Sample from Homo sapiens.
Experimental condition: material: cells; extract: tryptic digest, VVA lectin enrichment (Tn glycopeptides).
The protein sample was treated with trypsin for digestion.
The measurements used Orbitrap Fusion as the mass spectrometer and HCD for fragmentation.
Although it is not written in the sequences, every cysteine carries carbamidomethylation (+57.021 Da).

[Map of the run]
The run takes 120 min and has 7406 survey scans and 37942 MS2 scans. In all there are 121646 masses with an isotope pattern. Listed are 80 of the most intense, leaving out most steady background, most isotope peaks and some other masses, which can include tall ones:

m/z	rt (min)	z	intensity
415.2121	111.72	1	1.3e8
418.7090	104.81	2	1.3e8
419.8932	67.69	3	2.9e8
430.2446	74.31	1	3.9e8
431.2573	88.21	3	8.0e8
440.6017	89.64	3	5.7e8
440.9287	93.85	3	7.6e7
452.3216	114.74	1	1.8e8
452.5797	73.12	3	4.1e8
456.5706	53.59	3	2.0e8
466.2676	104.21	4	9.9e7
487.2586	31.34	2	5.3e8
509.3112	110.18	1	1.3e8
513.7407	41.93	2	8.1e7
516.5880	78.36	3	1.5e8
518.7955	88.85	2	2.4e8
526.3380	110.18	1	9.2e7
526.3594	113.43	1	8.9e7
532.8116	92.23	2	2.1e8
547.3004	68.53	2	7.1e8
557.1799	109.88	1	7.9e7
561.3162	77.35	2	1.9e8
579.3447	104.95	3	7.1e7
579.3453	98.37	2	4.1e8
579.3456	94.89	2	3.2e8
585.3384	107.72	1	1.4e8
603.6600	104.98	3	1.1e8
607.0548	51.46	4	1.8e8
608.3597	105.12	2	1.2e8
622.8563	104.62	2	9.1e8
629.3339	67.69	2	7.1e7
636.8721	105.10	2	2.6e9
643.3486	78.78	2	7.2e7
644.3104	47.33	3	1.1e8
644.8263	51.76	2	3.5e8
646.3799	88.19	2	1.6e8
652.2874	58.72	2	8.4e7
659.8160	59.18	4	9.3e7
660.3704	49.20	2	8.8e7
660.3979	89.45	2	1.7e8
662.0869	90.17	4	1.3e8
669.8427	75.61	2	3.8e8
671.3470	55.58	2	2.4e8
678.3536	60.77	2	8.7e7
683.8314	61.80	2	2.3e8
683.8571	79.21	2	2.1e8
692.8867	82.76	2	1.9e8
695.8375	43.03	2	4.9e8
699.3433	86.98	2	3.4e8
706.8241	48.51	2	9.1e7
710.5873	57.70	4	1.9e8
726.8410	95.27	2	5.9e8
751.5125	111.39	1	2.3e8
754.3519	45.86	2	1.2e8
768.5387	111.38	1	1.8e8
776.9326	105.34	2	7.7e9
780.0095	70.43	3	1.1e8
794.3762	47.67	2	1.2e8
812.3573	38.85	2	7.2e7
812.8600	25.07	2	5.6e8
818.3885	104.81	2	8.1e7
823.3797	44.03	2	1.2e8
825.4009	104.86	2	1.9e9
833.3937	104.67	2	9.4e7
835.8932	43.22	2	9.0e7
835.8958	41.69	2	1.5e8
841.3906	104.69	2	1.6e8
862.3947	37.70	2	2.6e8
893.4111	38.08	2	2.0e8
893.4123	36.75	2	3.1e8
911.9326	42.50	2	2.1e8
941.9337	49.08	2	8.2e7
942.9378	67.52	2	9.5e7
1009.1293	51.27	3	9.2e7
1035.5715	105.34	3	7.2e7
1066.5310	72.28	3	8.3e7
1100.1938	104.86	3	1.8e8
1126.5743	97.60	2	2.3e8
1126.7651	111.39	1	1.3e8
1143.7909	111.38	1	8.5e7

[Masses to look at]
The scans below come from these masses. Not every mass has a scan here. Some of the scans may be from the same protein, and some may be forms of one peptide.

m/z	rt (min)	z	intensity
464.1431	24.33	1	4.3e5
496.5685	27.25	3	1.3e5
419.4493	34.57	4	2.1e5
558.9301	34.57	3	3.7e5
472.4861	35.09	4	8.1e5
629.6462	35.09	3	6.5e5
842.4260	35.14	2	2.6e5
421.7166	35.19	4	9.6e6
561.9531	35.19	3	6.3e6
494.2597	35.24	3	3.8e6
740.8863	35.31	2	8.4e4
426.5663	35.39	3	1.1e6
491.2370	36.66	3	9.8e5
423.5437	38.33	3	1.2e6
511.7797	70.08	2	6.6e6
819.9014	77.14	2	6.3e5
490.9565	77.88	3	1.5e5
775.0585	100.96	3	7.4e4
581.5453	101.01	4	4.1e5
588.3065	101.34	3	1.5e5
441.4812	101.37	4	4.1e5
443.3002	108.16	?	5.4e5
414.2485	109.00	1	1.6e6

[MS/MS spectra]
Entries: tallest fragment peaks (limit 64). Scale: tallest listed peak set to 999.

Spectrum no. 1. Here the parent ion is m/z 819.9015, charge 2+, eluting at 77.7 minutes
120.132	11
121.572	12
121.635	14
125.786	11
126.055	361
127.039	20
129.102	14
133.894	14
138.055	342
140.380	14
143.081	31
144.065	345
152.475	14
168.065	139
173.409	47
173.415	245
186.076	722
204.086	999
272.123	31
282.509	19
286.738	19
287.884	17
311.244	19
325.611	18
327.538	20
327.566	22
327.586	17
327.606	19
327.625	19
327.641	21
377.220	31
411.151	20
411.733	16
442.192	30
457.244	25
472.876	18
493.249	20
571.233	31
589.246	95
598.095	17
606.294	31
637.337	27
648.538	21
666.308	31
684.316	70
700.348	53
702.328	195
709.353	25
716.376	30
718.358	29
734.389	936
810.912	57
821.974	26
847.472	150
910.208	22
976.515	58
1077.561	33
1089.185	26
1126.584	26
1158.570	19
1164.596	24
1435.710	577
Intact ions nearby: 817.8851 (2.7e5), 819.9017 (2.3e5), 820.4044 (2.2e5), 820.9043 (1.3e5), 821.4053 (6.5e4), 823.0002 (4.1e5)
Fragment assignments: y1-H2O at 129.102; oxonium HexNAc fragment at 138.055; b2 at 143.081; oxonium HexNAc fragment at 144.065; oxonium HexNAc-2H2O at 168.065; oxonium HexNAc-H2O at 186.076; oxonium HexNAc at 204.086; b3 at 272.123; y3 at 377.220; b5-H2O at 442.192; internal PPYV at 457.244; b6-H2O at 571.233; b6 at 589.246; y5 at 637.337; b7-H2O at 684.316; b7 at 702.328; Y0 2+ at 718.358; y6 at 734.389; y7 at 847.472; y8 at 976.515; y9 at 1077.561; b11 at 1158.570; y10 at 1164.596; Y0 at 1435.710
Best candidate: AAESTEIPPYVMK, carrying O-linked sugar of composition HexNAc1 (+203.079 Da) at an undetermined site
Confidence: 90%

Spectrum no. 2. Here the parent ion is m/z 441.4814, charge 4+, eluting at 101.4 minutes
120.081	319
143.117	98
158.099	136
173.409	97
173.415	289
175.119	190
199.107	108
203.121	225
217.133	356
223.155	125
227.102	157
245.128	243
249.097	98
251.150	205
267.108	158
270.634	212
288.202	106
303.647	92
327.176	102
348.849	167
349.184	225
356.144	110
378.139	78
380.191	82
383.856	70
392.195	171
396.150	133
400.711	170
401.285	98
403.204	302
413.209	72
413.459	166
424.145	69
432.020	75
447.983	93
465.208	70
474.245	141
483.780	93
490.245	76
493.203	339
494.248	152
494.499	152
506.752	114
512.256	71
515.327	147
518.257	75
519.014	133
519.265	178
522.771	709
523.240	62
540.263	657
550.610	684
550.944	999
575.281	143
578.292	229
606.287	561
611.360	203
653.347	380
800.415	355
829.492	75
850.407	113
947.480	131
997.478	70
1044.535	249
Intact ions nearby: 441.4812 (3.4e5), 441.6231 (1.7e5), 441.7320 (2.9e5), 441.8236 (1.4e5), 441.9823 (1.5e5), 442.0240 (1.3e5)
Fragment assignments: F immonium at 120.081; y1 at 175.119; internal PE-CO at 199.107; internal PF-CO at 217.133; internal HI-CO at 223.155; internal PE at 227.102; internal PF at 245.128; internal EH-H2O at 249.097; internal HI at 251.150; internal EH at 267.108; y4 2+ at 270.634; b5 2+ at 303.647; y5 2+ at 327.176; y8 3+ at 348.849; internal PEE at 356.144; internal EEH-H2O at 378.139; internal EHI at 380.191; y6-NH3 2+ at 392.195; internal EEH at 396.150; y6 2+ at 400.711; y3 at 403.204; y13 4+ at 413.209; y7 2+ at 474.245; internal PEEH at 493.203; y12 3+ at 518.257; y8 2+ at 522.771; y4-NH3 at 523.240; y4 at 540.263; y13 3+ at 550.610; y13 3+ isotope at 550.944; a5 at 578.292; b5 at 606.287; y5 at 653.347; y6 at 800.415; y7 at 947.480; y8 at 1044.535
Best candidate: LPEEHIPFFLHNNR
Confidence: 99%

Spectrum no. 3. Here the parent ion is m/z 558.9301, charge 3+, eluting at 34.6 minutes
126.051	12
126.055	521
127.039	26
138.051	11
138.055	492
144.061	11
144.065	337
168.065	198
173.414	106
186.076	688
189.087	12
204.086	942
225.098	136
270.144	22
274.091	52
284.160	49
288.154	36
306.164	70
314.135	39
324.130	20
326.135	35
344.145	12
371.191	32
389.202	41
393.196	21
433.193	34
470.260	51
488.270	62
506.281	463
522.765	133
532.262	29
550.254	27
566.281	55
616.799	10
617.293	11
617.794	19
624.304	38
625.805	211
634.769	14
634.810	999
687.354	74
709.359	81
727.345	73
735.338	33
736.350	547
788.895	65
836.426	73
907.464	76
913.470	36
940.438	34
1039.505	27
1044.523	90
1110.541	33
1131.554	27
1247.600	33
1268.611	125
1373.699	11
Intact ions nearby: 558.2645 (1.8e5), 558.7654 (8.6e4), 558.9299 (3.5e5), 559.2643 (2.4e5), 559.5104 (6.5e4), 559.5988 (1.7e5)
Fragment assignments: oxonium HexNAc fragment at 138.055; oxonium HexNAc fragment at 144.065; oxonium HexNAc-2H2O at 168.065; oxonium HexNAc-H2O at 186.076; internal ST at 189.087; oxonium HexNAc at 204.086; b2 at 225.098; internal VST-H2O at 270.144; internal VST at 288.154; b3-H2O at 344.145; b4 at 433.193; y10 2+ at 522.765; b5 at 532.262; y11 2+ at 566.281; Y0 2+ at 634.810; Y1 2+ at 736.350; y8 at 836.426; y9 at 907.464; y10 at 1044.523; y11 at 1131.554; Y0 at 1268.611
Best candidate: HSHAVSTAAMTR plus O-linked sugar of composition HexNAc2 (+406.159 Da), site not determined
Confidence: 90%

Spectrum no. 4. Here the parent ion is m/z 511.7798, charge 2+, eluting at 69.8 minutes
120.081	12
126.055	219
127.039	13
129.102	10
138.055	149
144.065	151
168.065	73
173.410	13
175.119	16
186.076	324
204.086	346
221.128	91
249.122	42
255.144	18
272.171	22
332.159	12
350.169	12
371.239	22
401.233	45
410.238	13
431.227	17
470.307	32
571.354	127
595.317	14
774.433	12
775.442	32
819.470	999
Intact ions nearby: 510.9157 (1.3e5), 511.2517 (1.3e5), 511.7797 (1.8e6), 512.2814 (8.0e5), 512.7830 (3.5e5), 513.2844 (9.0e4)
Fragment assignments: F immonium at 120.081; oxonium HexNAc fragment at 138.055; oxonium HexNAc fragment at 144.065; oxonium HexNAc-2H2O at 168.065; y1 at 175.119; oxonium HexNAc-H2O at 186.076; oxonium HexNAc at 204.086; a2 at 221.128; b2 at 249.122; y2-NH3 at 255.144; y2 at 272.171; b3-H2O at 332.159; b3 at 350.169; y3 at 371.239; Y0 2+ at 410.238; b4-H2O at 431.227; y4 at 470.307; y5 at 571.354; Y0 at 819.470
Best candidate: TFTVVPR, carrying O-linked sugar of composition HexNAc1 (+203.079 Da) at an undetermined site
Confidence: 90%

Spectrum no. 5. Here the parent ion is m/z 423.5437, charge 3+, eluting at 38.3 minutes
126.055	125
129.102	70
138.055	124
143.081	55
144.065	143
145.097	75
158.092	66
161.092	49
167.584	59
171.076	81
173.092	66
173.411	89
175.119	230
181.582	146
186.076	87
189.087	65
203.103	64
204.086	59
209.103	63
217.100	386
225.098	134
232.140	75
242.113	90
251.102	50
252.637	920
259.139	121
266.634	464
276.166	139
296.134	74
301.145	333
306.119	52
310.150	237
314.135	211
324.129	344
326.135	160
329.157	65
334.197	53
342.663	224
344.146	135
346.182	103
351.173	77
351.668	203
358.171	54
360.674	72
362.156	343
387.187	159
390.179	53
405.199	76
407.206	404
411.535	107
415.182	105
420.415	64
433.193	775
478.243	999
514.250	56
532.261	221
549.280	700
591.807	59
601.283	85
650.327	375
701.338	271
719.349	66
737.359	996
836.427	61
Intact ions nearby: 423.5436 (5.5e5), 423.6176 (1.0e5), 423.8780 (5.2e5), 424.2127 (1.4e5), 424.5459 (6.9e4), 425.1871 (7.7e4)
Fragment assignments: internal AA at 143.081; internal TA-CO at 145.097; y1-NH3 at 158.092; internal ST-CO at 161.092; internal ST-H2O at 171.076; internal TA at 173.092; y1 at 175.119; b3 2+ at 181.582; internal ST at 189.087; internal HA at 209.103; b4 2+ at 217.100; b2 at 225.098; y2-NH3 at 259.139; b5 2+ at 266.634; y2 at 276.166; internal SHA at 296.134; b6-H2O 2+ at 301.145; b6 2+ at 310.150; b3-H2O at 344.146; b7-H2O 2+ at 351.668; b7 2+ at 360.674; b3 at 362.156; b8-H2O 2+ at 387.187; y3-NH3 at 390.179; a4 at 405.199; y3 at 407.206; b4-H2O at 415.182; b4 at 433.193; y4 at 478.243; b5-H2O at 514.250; b5 at 532.261; y5 at 549.280; b6-H2O at 601.283; y6 at 650.327; y7-H2O at 719.349; y7 at 737.359; y8 at 836.427
Best candidate: HSHAVSTAAMTR
Confidence: 99%

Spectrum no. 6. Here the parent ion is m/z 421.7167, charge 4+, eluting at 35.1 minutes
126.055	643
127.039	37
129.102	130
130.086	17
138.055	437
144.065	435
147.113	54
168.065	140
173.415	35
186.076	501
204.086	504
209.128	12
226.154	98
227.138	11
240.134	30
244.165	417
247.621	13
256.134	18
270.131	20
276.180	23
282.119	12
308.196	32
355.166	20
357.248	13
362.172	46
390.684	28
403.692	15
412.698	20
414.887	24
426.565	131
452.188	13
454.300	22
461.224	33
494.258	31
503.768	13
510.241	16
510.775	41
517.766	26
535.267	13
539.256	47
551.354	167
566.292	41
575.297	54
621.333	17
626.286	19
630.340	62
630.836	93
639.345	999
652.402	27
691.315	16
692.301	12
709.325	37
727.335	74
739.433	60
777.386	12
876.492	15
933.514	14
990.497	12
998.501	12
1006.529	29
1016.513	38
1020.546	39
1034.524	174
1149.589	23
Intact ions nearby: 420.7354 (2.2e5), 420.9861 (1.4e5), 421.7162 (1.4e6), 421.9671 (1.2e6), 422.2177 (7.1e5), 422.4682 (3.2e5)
Fragment assignments: y1-H2O at 129.102; y1-NH3 at 130.086; oxonium HexNAc fragment at 138.055; oxonium HexNAc fragment at 144.065; y1 at 147.113; oxonium HexNAc-2H2O at 168.065; oxonium HexNAc-H2O at 186.076; oxonium HexNAc at 204.086; y2-H2O at 226.154; y2-NH3 at 227.138; b2-H2O at 240.134; y2 at 244.165; b5 2+ at 270.131; y5 2+ at 276.180; internal SGH at 282.119; internal PPL at 308.196; b7-H2O 2+ at 355.166; y3 at 357.248; b8-H2O 2+ at 403.692; b8 2+ at 412.698; Y0 3+ at 426.565; y4 at 454.300; b9 2+ at 461.224; Y1 3+ at 494.258; y10 2+ at 510.775; b10 2+ at 517.766; b5 at 539.256; y5 at 551.354; b11 2+ at 566.292; y11 2+ at 575.297; b6 at 626.286; Y0 2+ at 639.345; y6 at 652.402; b7-H2O at 709.325; b7 at 727.335; y7 at 739.433; y8 at 876.492; y9 at 933.514; a10 at 1006.529; b10-H2O at 1016.513; y10 at 1020.546; b10 at 1034.524; y11 at 1149.589
Best candidate: KESGHSTPPLPK plus O-linked sugar of composition HexNAc2 (+406.159 Da), site not determined
Confidence: 90%

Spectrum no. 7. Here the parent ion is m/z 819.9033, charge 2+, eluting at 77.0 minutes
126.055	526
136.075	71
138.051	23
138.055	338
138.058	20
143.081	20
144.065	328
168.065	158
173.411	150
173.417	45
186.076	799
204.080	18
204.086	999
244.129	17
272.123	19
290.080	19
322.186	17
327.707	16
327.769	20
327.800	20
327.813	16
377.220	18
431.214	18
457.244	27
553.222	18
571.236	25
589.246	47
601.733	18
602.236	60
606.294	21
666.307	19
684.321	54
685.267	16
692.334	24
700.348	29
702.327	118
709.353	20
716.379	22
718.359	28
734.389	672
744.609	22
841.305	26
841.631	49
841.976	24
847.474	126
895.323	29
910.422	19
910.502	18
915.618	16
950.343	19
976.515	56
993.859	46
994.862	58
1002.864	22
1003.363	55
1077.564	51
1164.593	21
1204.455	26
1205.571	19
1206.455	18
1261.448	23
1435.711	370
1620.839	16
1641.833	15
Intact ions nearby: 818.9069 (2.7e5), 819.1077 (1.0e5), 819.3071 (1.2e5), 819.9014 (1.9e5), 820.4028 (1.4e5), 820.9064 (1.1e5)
Fragment assignments: Y immonium at 136.075; oxonium HexNAc fragment at 138.055; b2 at 143.081; oxonium HexNAc fragment at 144.065; oxonium HexNAc-2H2O at 168.065; oxonium HexNAc-H2O at 186.076; oxonium HexNAc at 204.086; a3 at 244.129; b3 at 272.123; y3 at 377.220; internal STEI at 431.214; internal PPYV at 457.244; b6-H2O at 571.236; b6 at 589.246; b7-H2O at 684.321; b7 at 702.327; Y0 2+ at 718.359; y6 at 734.389; y7 at 847.474; y8 at 976.515; y9 at 1077.564; y10 at 1164.593; Y0 at 1435.711
Best candidate: AAESTEIPPYVMK with O-linked sugar of composition HexNAc1 (+203.079 Da); the site is not settled
Confidence: 90%

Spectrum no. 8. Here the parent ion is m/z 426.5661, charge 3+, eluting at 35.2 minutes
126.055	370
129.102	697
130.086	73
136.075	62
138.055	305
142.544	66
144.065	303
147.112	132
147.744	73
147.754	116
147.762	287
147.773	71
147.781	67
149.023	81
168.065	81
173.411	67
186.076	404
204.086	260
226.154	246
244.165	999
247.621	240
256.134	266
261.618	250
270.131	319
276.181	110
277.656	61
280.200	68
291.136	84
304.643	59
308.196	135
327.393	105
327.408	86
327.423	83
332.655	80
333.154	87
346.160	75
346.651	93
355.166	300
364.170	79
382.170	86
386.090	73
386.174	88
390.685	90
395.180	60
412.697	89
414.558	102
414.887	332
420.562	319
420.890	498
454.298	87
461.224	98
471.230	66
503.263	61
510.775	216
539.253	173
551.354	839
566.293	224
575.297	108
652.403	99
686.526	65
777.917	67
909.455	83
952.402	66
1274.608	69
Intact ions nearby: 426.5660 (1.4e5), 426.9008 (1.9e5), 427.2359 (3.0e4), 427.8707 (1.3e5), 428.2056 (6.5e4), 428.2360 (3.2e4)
Fragment assignments: y1-H2O at 129.102; y1-NH3 at 130.086; y1 at 147.112; y2-H2O at 226.154; y2 at 244.165; b5-NH3 2+ at 261.618; b5 2+ at 270.131; y5 2+ at 276.181; b6-H2O 2+ at 304.643; internal PPL at 308.196; b7-H2O 2+ at 355.166; b7 2+ at 364.170; b8 2+ at 412.697; parent-H2O 3+ at 420.562; parent-NH3 3+ at 420.890; y4 at 454.298; b9 2+ at 461.224; y10 2+ at 510.775; b5 at 539.253; y5 at 551.354; b11 2+ at 566.293; y11 2+ at 575.297; y6 at 652.403
Best candidate: KESGHSTPPLPK
Confidence: 99%

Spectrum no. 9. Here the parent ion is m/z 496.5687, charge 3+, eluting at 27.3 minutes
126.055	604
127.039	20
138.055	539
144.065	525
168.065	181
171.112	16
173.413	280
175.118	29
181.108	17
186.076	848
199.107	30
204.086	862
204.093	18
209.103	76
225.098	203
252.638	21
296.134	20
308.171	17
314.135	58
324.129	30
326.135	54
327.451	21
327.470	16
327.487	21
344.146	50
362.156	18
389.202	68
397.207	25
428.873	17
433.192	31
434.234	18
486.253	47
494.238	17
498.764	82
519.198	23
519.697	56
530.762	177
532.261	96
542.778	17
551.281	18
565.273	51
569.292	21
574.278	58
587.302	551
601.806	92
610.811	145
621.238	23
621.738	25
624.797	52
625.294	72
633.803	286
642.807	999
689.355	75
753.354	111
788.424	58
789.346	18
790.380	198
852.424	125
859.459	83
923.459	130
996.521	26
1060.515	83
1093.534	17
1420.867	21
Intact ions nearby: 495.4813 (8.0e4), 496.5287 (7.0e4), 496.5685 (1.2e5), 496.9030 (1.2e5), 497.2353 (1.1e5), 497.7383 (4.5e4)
Fragment assignments: oxonium HexNAc fragment at 138.055; oxonium HexNAc fragment at 144.065; oxonium HexNAc-2H2O at 168.065; internal AV at 171.112; y1 at 175.118; internal HA-CO at 181.108; oxonium HexNAc-H2O at 186.076; oxonium HexNAc at 204.086; internal HA at 209.103; b2 at 225.098; internal SHA at 296.134; internal HAV at 308.171; b3-H2O at 344.146; b3 at 362.156; Y0 3+ at 428.873; b4 at 433.192; y4 at 494.238; y10-CH4SO 2+ at 498.764; y10 2+ at 530.762; b5 at 532.261; y5 at 565.273; y11 2+ at 574.278; Y0 2+ at 642.807; y7-CH4SO at 689.355; y7 at 753.354; y8-CH4SO at 788.424; y8 at 852.424; y9-CH4SO at 859.459; y9 at 923.459; y10-CH4SO at 996.521; y10 at 1060.515
Best candidate: HSHAVSTAAM(+15.99)TR + O-linked sugar of composition HexNAc1 (+203.079 Da) (site open)
Confidence: 90%

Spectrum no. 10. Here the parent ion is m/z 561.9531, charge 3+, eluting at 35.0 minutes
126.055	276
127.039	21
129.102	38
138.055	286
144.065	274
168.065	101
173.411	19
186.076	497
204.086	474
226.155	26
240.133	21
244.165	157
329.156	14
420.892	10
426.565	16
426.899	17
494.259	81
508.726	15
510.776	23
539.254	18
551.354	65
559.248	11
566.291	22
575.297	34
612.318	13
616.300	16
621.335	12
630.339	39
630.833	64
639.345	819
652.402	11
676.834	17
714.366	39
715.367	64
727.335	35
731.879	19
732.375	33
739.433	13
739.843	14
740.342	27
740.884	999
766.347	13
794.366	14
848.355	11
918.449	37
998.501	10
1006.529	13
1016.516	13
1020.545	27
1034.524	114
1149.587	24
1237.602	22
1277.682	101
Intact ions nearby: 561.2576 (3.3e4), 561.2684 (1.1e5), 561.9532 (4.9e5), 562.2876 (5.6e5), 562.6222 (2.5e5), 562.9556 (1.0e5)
Fragment assignments: y1-H2O at 129.102; oxonium HexNAc fragment at 138.055; oxonium HexNAc fragment at 144.065; oxonium HexNAc-2H2O at 168.065; oxonium HexNAc-H2O at 186.076; oxonium HexNAc at 204.086; y2-H2O at 226.155; b2-H2O at 240.133; y2 at 244.165; Y0 3+ at 426.565; Y0 3+ isotope at 426.899; Y1 3+ at 494.259; y10 2+ at 510.776; b5 at 539.254; y5 at 551.354; b11 2+ at 566.291; y11 2+ at 575.297; Y0 2+ at 639.345; y6 at 652.402; b7 at 727.335; y7 at 739.433; Y1 2+ at 740.884; a10 at 1006.529; b10-H2O at 1016.516; y10 at 1020.545; b10 at 1034.524; y11 at 1149.587; Y0 at 1277.682
Best candidate: KESGHSTPPLPK with O-linked sugar of composition HexNAc2 (+406.159 Da); the site is not settled
Confidence: 90%

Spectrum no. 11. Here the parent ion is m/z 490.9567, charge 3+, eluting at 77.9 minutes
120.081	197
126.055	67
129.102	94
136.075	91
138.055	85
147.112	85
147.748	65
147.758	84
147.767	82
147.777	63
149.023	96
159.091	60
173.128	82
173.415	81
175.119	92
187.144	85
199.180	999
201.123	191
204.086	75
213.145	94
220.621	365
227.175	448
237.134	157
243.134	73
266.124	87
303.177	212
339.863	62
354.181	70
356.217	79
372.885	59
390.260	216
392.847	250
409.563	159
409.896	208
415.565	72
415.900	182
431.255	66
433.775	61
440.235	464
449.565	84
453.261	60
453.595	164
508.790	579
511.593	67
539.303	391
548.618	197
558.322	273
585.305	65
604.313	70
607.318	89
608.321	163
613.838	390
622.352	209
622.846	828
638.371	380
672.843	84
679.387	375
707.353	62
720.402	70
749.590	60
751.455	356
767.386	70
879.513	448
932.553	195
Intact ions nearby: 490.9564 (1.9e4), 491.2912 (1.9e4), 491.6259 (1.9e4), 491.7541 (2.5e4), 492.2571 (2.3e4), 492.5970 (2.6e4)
Fragment assignments: y1 at 175.119; a2 at 199.180; y4 2+ at 220.621; b2 at 227.175; internal VH at 237.134; internal LE at 243.134; internal HQ at 266.124; y3 at 303.177; b3 at 356.217; y11 3+ at 415.565; y4 at 440.235; y12 3+ at 453.261; y9 2+ at 508.790; y5 at 539.303; y10 2+ at 558.322; y11-H2O 2+ at 613.838; y11 2+ at 622.846; y6 at 638.371; y12 2+ at 679.387; b6 at 720.402; y7 at 751.455; y8 at 879.513; b8 at 932.553
Best candidate: LLEVHQLVVHAGR
Confidence: 99%

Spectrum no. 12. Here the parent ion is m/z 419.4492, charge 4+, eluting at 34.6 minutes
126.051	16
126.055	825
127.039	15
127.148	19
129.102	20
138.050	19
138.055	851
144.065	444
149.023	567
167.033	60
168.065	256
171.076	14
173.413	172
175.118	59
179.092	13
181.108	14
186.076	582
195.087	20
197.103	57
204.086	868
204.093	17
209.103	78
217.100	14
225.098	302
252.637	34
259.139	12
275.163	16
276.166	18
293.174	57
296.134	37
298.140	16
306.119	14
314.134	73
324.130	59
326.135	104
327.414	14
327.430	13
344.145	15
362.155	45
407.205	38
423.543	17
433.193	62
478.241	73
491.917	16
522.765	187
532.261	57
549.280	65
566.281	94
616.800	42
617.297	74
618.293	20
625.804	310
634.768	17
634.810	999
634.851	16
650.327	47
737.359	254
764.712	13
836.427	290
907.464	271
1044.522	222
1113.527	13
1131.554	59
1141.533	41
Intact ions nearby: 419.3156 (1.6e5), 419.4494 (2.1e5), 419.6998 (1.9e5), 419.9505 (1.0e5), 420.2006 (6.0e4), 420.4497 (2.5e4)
Fragment assignments: oxonium HexNAc fragment at 138.055; oxonium HexNAc fragment at 144.065; oxonium HexNAc-2H2O at 168.065; y1 at 175.118; internal HA-CO at 181.108; oxonium HexNAc-H2O at 186.076; a2 at 197.103; oxonium HexNAc at 204.086; internal HA at 209.103; b4 2+ at 217.100; b2 at 225.098; y2-NH3 at 259.139; y2 at 276.166; internal SHA at 296.134; b3-H2O at 344.145; b3 at 362.155; y3 at 407.205; Y0 3+ at 423.543; b4 at 433.193; y4 at 478.241; y10 2+ at 522.765; b5 at 532.261; y5 at 549.280; y11 2+ at 566.281; Y0 2+ at 634.810; y6 at 650.327; y7 at 737.359; y8 at 836.427; y9 at 907.464; y10 at 1044.522; y11 at 1131.554
Best candidate: HSHAVSTAAMTR with O-linked sugar of composition HexNAc2 (+406.159 Da); the site is not settled
Confidence: 90%

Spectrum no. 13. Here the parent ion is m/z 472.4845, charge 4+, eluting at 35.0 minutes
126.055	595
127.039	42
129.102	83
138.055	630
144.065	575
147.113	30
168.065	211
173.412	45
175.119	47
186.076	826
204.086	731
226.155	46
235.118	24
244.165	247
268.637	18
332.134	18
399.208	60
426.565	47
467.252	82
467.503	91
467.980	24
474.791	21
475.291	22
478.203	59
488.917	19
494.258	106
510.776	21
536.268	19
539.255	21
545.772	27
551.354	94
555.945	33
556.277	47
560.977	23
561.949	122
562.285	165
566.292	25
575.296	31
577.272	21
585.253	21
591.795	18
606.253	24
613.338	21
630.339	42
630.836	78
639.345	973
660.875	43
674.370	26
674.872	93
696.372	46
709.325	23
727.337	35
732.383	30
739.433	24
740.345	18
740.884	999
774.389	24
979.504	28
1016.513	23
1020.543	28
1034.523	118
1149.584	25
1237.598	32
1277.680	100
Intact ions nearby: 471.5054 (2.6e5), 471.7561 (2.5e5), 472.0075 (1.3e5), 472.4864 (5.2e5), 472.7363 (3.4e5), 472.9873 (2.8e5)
Fragment assignments: y1-H2O at 129.102; oxonium HexNAc fragment at 138.055; oxonium HexNAc fragment at 144.065; y1 at 147.113; oxonium HexNAc-2H2O at 168.065; oxonium HexNAc-H2O at 186.076; oxonium HexNAc at 204.086; y2-H2O at 226.155; y2 at 244.165; Y0 3+ at 426.565; Y1 3+ at 494.258; y10 2+ at 510.776; b5 at 539.255; y5 at 551.354; b11 2+ at 566.292; y11 2+ at 575.296; Y0 2+ at 639.345; b7-H2O at 709.325; b7 at 727.337; y7 at 739.433; Y1 2+ at 740.884; b10-H2O at 1016.513; y10 at 1020.543; b10 at 1034.523; y11 at 1149.584; Y0 at 1277.680
Best candidate: KESGHSTPPLPK and O-linked sugar of composition HexNAc3 (+609.238 Da), position not fixed by the fragments
Confidence: 90%

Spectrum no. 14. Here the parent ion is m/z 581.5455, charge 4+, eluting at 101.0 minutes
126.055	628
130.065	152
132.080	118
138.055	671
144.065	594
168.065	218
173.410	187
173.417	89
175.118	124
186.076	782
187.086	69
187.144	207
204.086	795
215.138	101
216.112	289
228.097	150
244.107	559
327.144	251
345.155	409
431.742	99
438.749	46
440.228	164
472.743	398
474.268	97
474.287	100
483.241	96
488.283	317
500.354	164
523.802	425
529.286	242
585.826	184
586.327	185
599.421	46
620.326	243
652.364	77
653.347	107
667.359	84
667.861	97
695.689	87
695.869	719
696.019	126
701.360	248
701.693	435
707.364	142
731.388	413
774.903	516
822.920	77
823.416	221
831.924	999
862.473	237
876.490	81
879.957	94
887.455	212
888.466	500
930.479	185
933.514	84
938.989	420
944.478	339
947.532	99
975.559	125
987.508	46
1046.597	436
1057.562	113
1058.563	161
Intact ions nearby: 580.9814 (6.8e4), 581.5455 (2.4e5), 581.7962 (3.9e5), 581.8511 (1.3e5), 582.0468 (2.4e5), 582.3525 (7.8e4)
Fragment assignments: oxonium HexNAc fragment at 138.055; oxonium HexNAc fragment at 144.065; oxonium HexNAc-2H2O at 168.065; y1 at 175.118; oxonium HexNAc-H2O at 186.076; internal TL-CO at 187.144; oxonium HexNAc at 204.086; internal TL at 215.138; a2 at 216.112; b2 at 244.107; b3-H2O at 327.144; b3 at 345.155; b4-H2O at 440.228; y9 2+ at 472.743; y4 at 483.241; y10 2+ at 529.286; y11 2+ at 585.826; y11 2+ isotope at 586.327; y6 at 653.347; y12 2+ at 667.359; y12 2+ isotope at 667.861; y13 2+ at 695.869; Y0 3+ at 707.364; y14 2+ at 731.388; y15 2+ at 774.903; y16-H2O 2+ at 822.920; y16-NH3 2+ at 823.416; y16 2+ at 831.924; y17-NH3 2+ at 879.957; y8 at 887.455; y17 2+ at 888.466; y18-NH3 2+ at 930.479; y18 2+ at 938.989; y9 at 944.478; y10 at 1057.562
Best candidate: GWTLNSAGYLLGPHAVGNHR plus O-linked sugar of composition HexNAc1 (+203.079 Da), site not determined
Confidence: 90%

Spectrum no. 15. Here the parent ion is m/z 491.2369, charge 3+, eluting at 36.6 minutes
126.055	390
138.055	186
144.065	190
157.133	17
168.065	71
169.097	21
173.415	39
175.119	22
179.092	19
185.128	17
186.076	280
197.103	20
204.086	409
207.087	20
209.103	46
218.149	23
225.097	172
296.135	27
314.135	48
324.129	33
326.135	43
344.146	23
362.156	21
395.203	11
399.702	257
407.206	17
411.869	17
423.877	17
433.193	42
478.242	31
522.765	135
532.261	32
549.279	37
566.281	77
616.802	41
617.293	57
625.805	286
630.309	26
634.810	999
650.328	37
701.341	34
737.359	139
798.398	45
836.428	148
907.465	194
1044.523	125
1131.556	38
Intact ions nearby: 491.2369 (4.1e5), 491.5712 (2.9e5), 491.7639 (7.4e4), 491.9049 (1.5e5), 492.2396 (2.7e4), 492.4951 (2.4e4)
Fragment assignments: oxonium HexNAc fragment at 138.055; oxonium HexNAc fragment at 144.065; oxonium HexNAc-2H2O at 168.065; y1 at 175.119; oxonium HexNAc-H2O at 186.076; a2 at 197.103; oxonium HexNAc at 204.086; b2-H2O at 207.087; internal HA at 209.103; b2 at 225.097; internal SHA at 296.135; b3-H2O at 344.146; b3 at 362.156; internal SHAV at 395.203; y3 at 407.206; b4 at 433.193; y4 at 478.242; y10 2+ at 522.765; b5 at 532.261; y5 at 549.279; y11 2+ at 566.281; Y0 2+ at 634.810; y6 at 650.328; y7 at 737.359; y8 at 836.428; y9 at 907.465; y10 at 1044.523; y11 at 1131.556
Best candidate: HSHAVSTAAMTR, carrying O-linked sugar of composition HexNAc1 (+203.079 Da) at an undetermined site
Confidence: 90%

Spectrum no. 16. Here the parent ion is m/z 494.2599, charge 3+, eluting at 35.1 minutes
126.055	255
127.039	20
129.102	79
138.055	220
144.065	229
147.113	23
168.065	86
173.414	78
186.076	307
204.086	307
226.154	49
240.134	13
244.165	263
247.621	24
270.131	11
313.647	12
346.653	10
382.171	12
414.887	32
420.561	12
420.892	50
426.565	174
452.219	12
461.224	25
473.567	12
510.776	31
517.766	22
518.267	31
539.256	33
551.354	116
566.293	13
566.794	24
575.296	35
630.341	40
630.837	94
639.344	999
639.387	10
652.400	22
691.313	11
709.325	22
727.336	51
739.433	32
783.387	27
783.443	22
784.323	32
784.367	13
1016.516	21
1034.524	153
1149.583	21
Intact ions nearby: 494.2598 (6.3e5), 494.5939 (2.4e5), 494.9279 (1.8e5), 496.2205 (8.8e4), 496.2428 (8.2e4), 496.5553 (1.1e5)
Fragment assignments: y1-H2O at 129.102; oxonium HexNAc fragment at 138.055; oxonium HexNAc fragment at 144.065; y1 at 147.113; oxonium HexNAc-2H2O at 168.065; oxonium HexNAc-H2O at 186.076; oxonium HexNAc at 204.086; y2-H2O at 226.154; b2-H2O at 240.134; y2 at 244.165; b5 2+ at 270.131; b6 2+ at 313.647; Y0 3+ at 426.565; b9-H2O 2+ at 452.219; b9 2+ at 461.224; y10 2+ at 510.776; b10 2+ at 517.766; b5 at 539.256; y5 at 551.354; b11 2+ at 566.293; y11 2+ at 575.296; Y0 2+ at 639.344; y6 at 652.400; b7-H2O at 709.325; b7 at 727.336; y7 at 739.433; b10-H2O at 1016.516; b10 at 1034.524; y11 at 1149.583
Best candidate: KESGHSTPPLPK plus O-linked sugar of composition HexNAc1 (+203.079 Da), site not determined
Confidence: 90%

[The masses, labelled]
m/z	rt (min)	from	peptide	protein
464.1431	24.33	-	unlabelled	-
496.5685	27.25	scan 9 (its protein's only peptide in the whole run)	HSHAVSTAAM(+15.99)TR with O-linked sugar of composition HexNAc1 (+203.079 Da); the site is not settled	HCFC1 (rests on one peptide)
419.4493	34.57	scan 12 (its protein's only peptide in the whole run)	HSHAVSTAAMTR with O-linked sugar of composition HexNAc2 (+406.159 Da) (unlocalised)	HCFC1 (rests on one peptide)
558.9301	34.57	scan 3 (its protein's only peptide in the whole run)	HSHAVSTAAMTR with O-linked sugar of composition HexNAc2 (+406.159 Da) (unlocalised)	HCFC1 (rests on one peptide)
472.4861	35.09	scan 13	KESGHSTPPLPK + O-linked sugar of composition HexNAc3 (+609.238 Da) (site open)	NPDC1
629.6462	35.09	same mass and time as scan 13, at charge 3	KESGHSTPPLPK with O-linked sugar of composition HexNAc3 (+609.238 Da); the site is not settled	NPDC1
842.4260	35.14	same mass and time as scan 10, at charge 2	KESGHSTPPLPK and O-linked sugar of composition HexNAc2 (+406.159 Da), position not fixed by the fragments	NPDC1
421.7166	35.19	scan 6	KESGHSTPPLPK, carrying O-linked sugar of composition HexNAc2 (+406.159 Da) at an undetermined site	NPDC1
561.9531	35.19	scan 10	KESGHSTPPLPK, carrying O-linked sugar of composition HexNAc2 (+406.159 Da) at an undetermined site	NPDC1
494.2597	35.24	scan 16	KESGHSTPPLPK, carrying O-linked sugar of composition HexNAc1 (+203.079 Da) at an undetermined site	NPDC1
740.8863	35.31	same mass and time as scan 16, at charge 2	KESGHSTPPLPK and O-linked sugar of composition HexNAc1 (+203.079 Da), position not fixed by the fragments	NPDC1
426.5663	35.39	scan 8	KESGHSTPPLPK	NPDC1
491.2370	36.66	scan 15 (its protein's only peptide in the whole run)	HSHAVSTAAMTR + O-linked sugar of composition HexNAc1 (+203.079 Da) (site open)	HCFC1 (rests on one peptide)
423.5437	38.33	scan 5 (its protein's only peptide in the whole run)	HSHAVSTAAMTR	HCFC1 (rests on one peptide)
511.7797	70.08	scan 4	TFTVVPR, carrying O-linked sugar of composition HexNAc1 (+203.079 Da) at an undetermined site	TM2D3
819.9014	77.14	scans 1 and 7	AAESTEIPPYVMK with O-linked sugar of composition HexNAc1 (+203.079 Da); the site is not settled	TM2D3
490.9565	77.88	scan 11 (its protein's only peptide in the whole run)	LLEVHQLVVHAGR	ZNF574 (rests on one peptide)
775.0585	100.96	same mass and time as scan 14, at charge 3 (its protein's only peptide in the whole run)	GWTLNSAGYLLGPHAVGNHR with O-linked sugar of composition HexNAc1 (+203.079 Da); the site is not settled	GAL (rests on one peptide)
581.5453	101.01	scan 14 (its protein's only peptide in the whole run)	GWTLNSAGYLLGPHAVGNHR with O-linked sugar of composition HexNAc1 (+203.079 Da) (unlocalised)	GAL (rests on one peptide)
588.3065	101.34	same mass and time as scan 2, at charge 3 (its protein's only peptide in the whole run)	LPEEHIPFFLHNNR	EOGT (rests on one peptide)
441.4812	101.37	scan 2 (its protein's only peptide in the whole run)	LPEEHIPFFLHNNR	EOGT (rests on one peptide)
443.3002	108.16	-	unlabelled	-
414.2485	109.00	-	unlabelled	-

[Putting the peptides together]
- Scans 1, 4 and 7: 2 peptides of TM2 domain-containing protein 3 (TM2D3, Q9BRN9). These scans cover residues 48-67 of its 247 residues.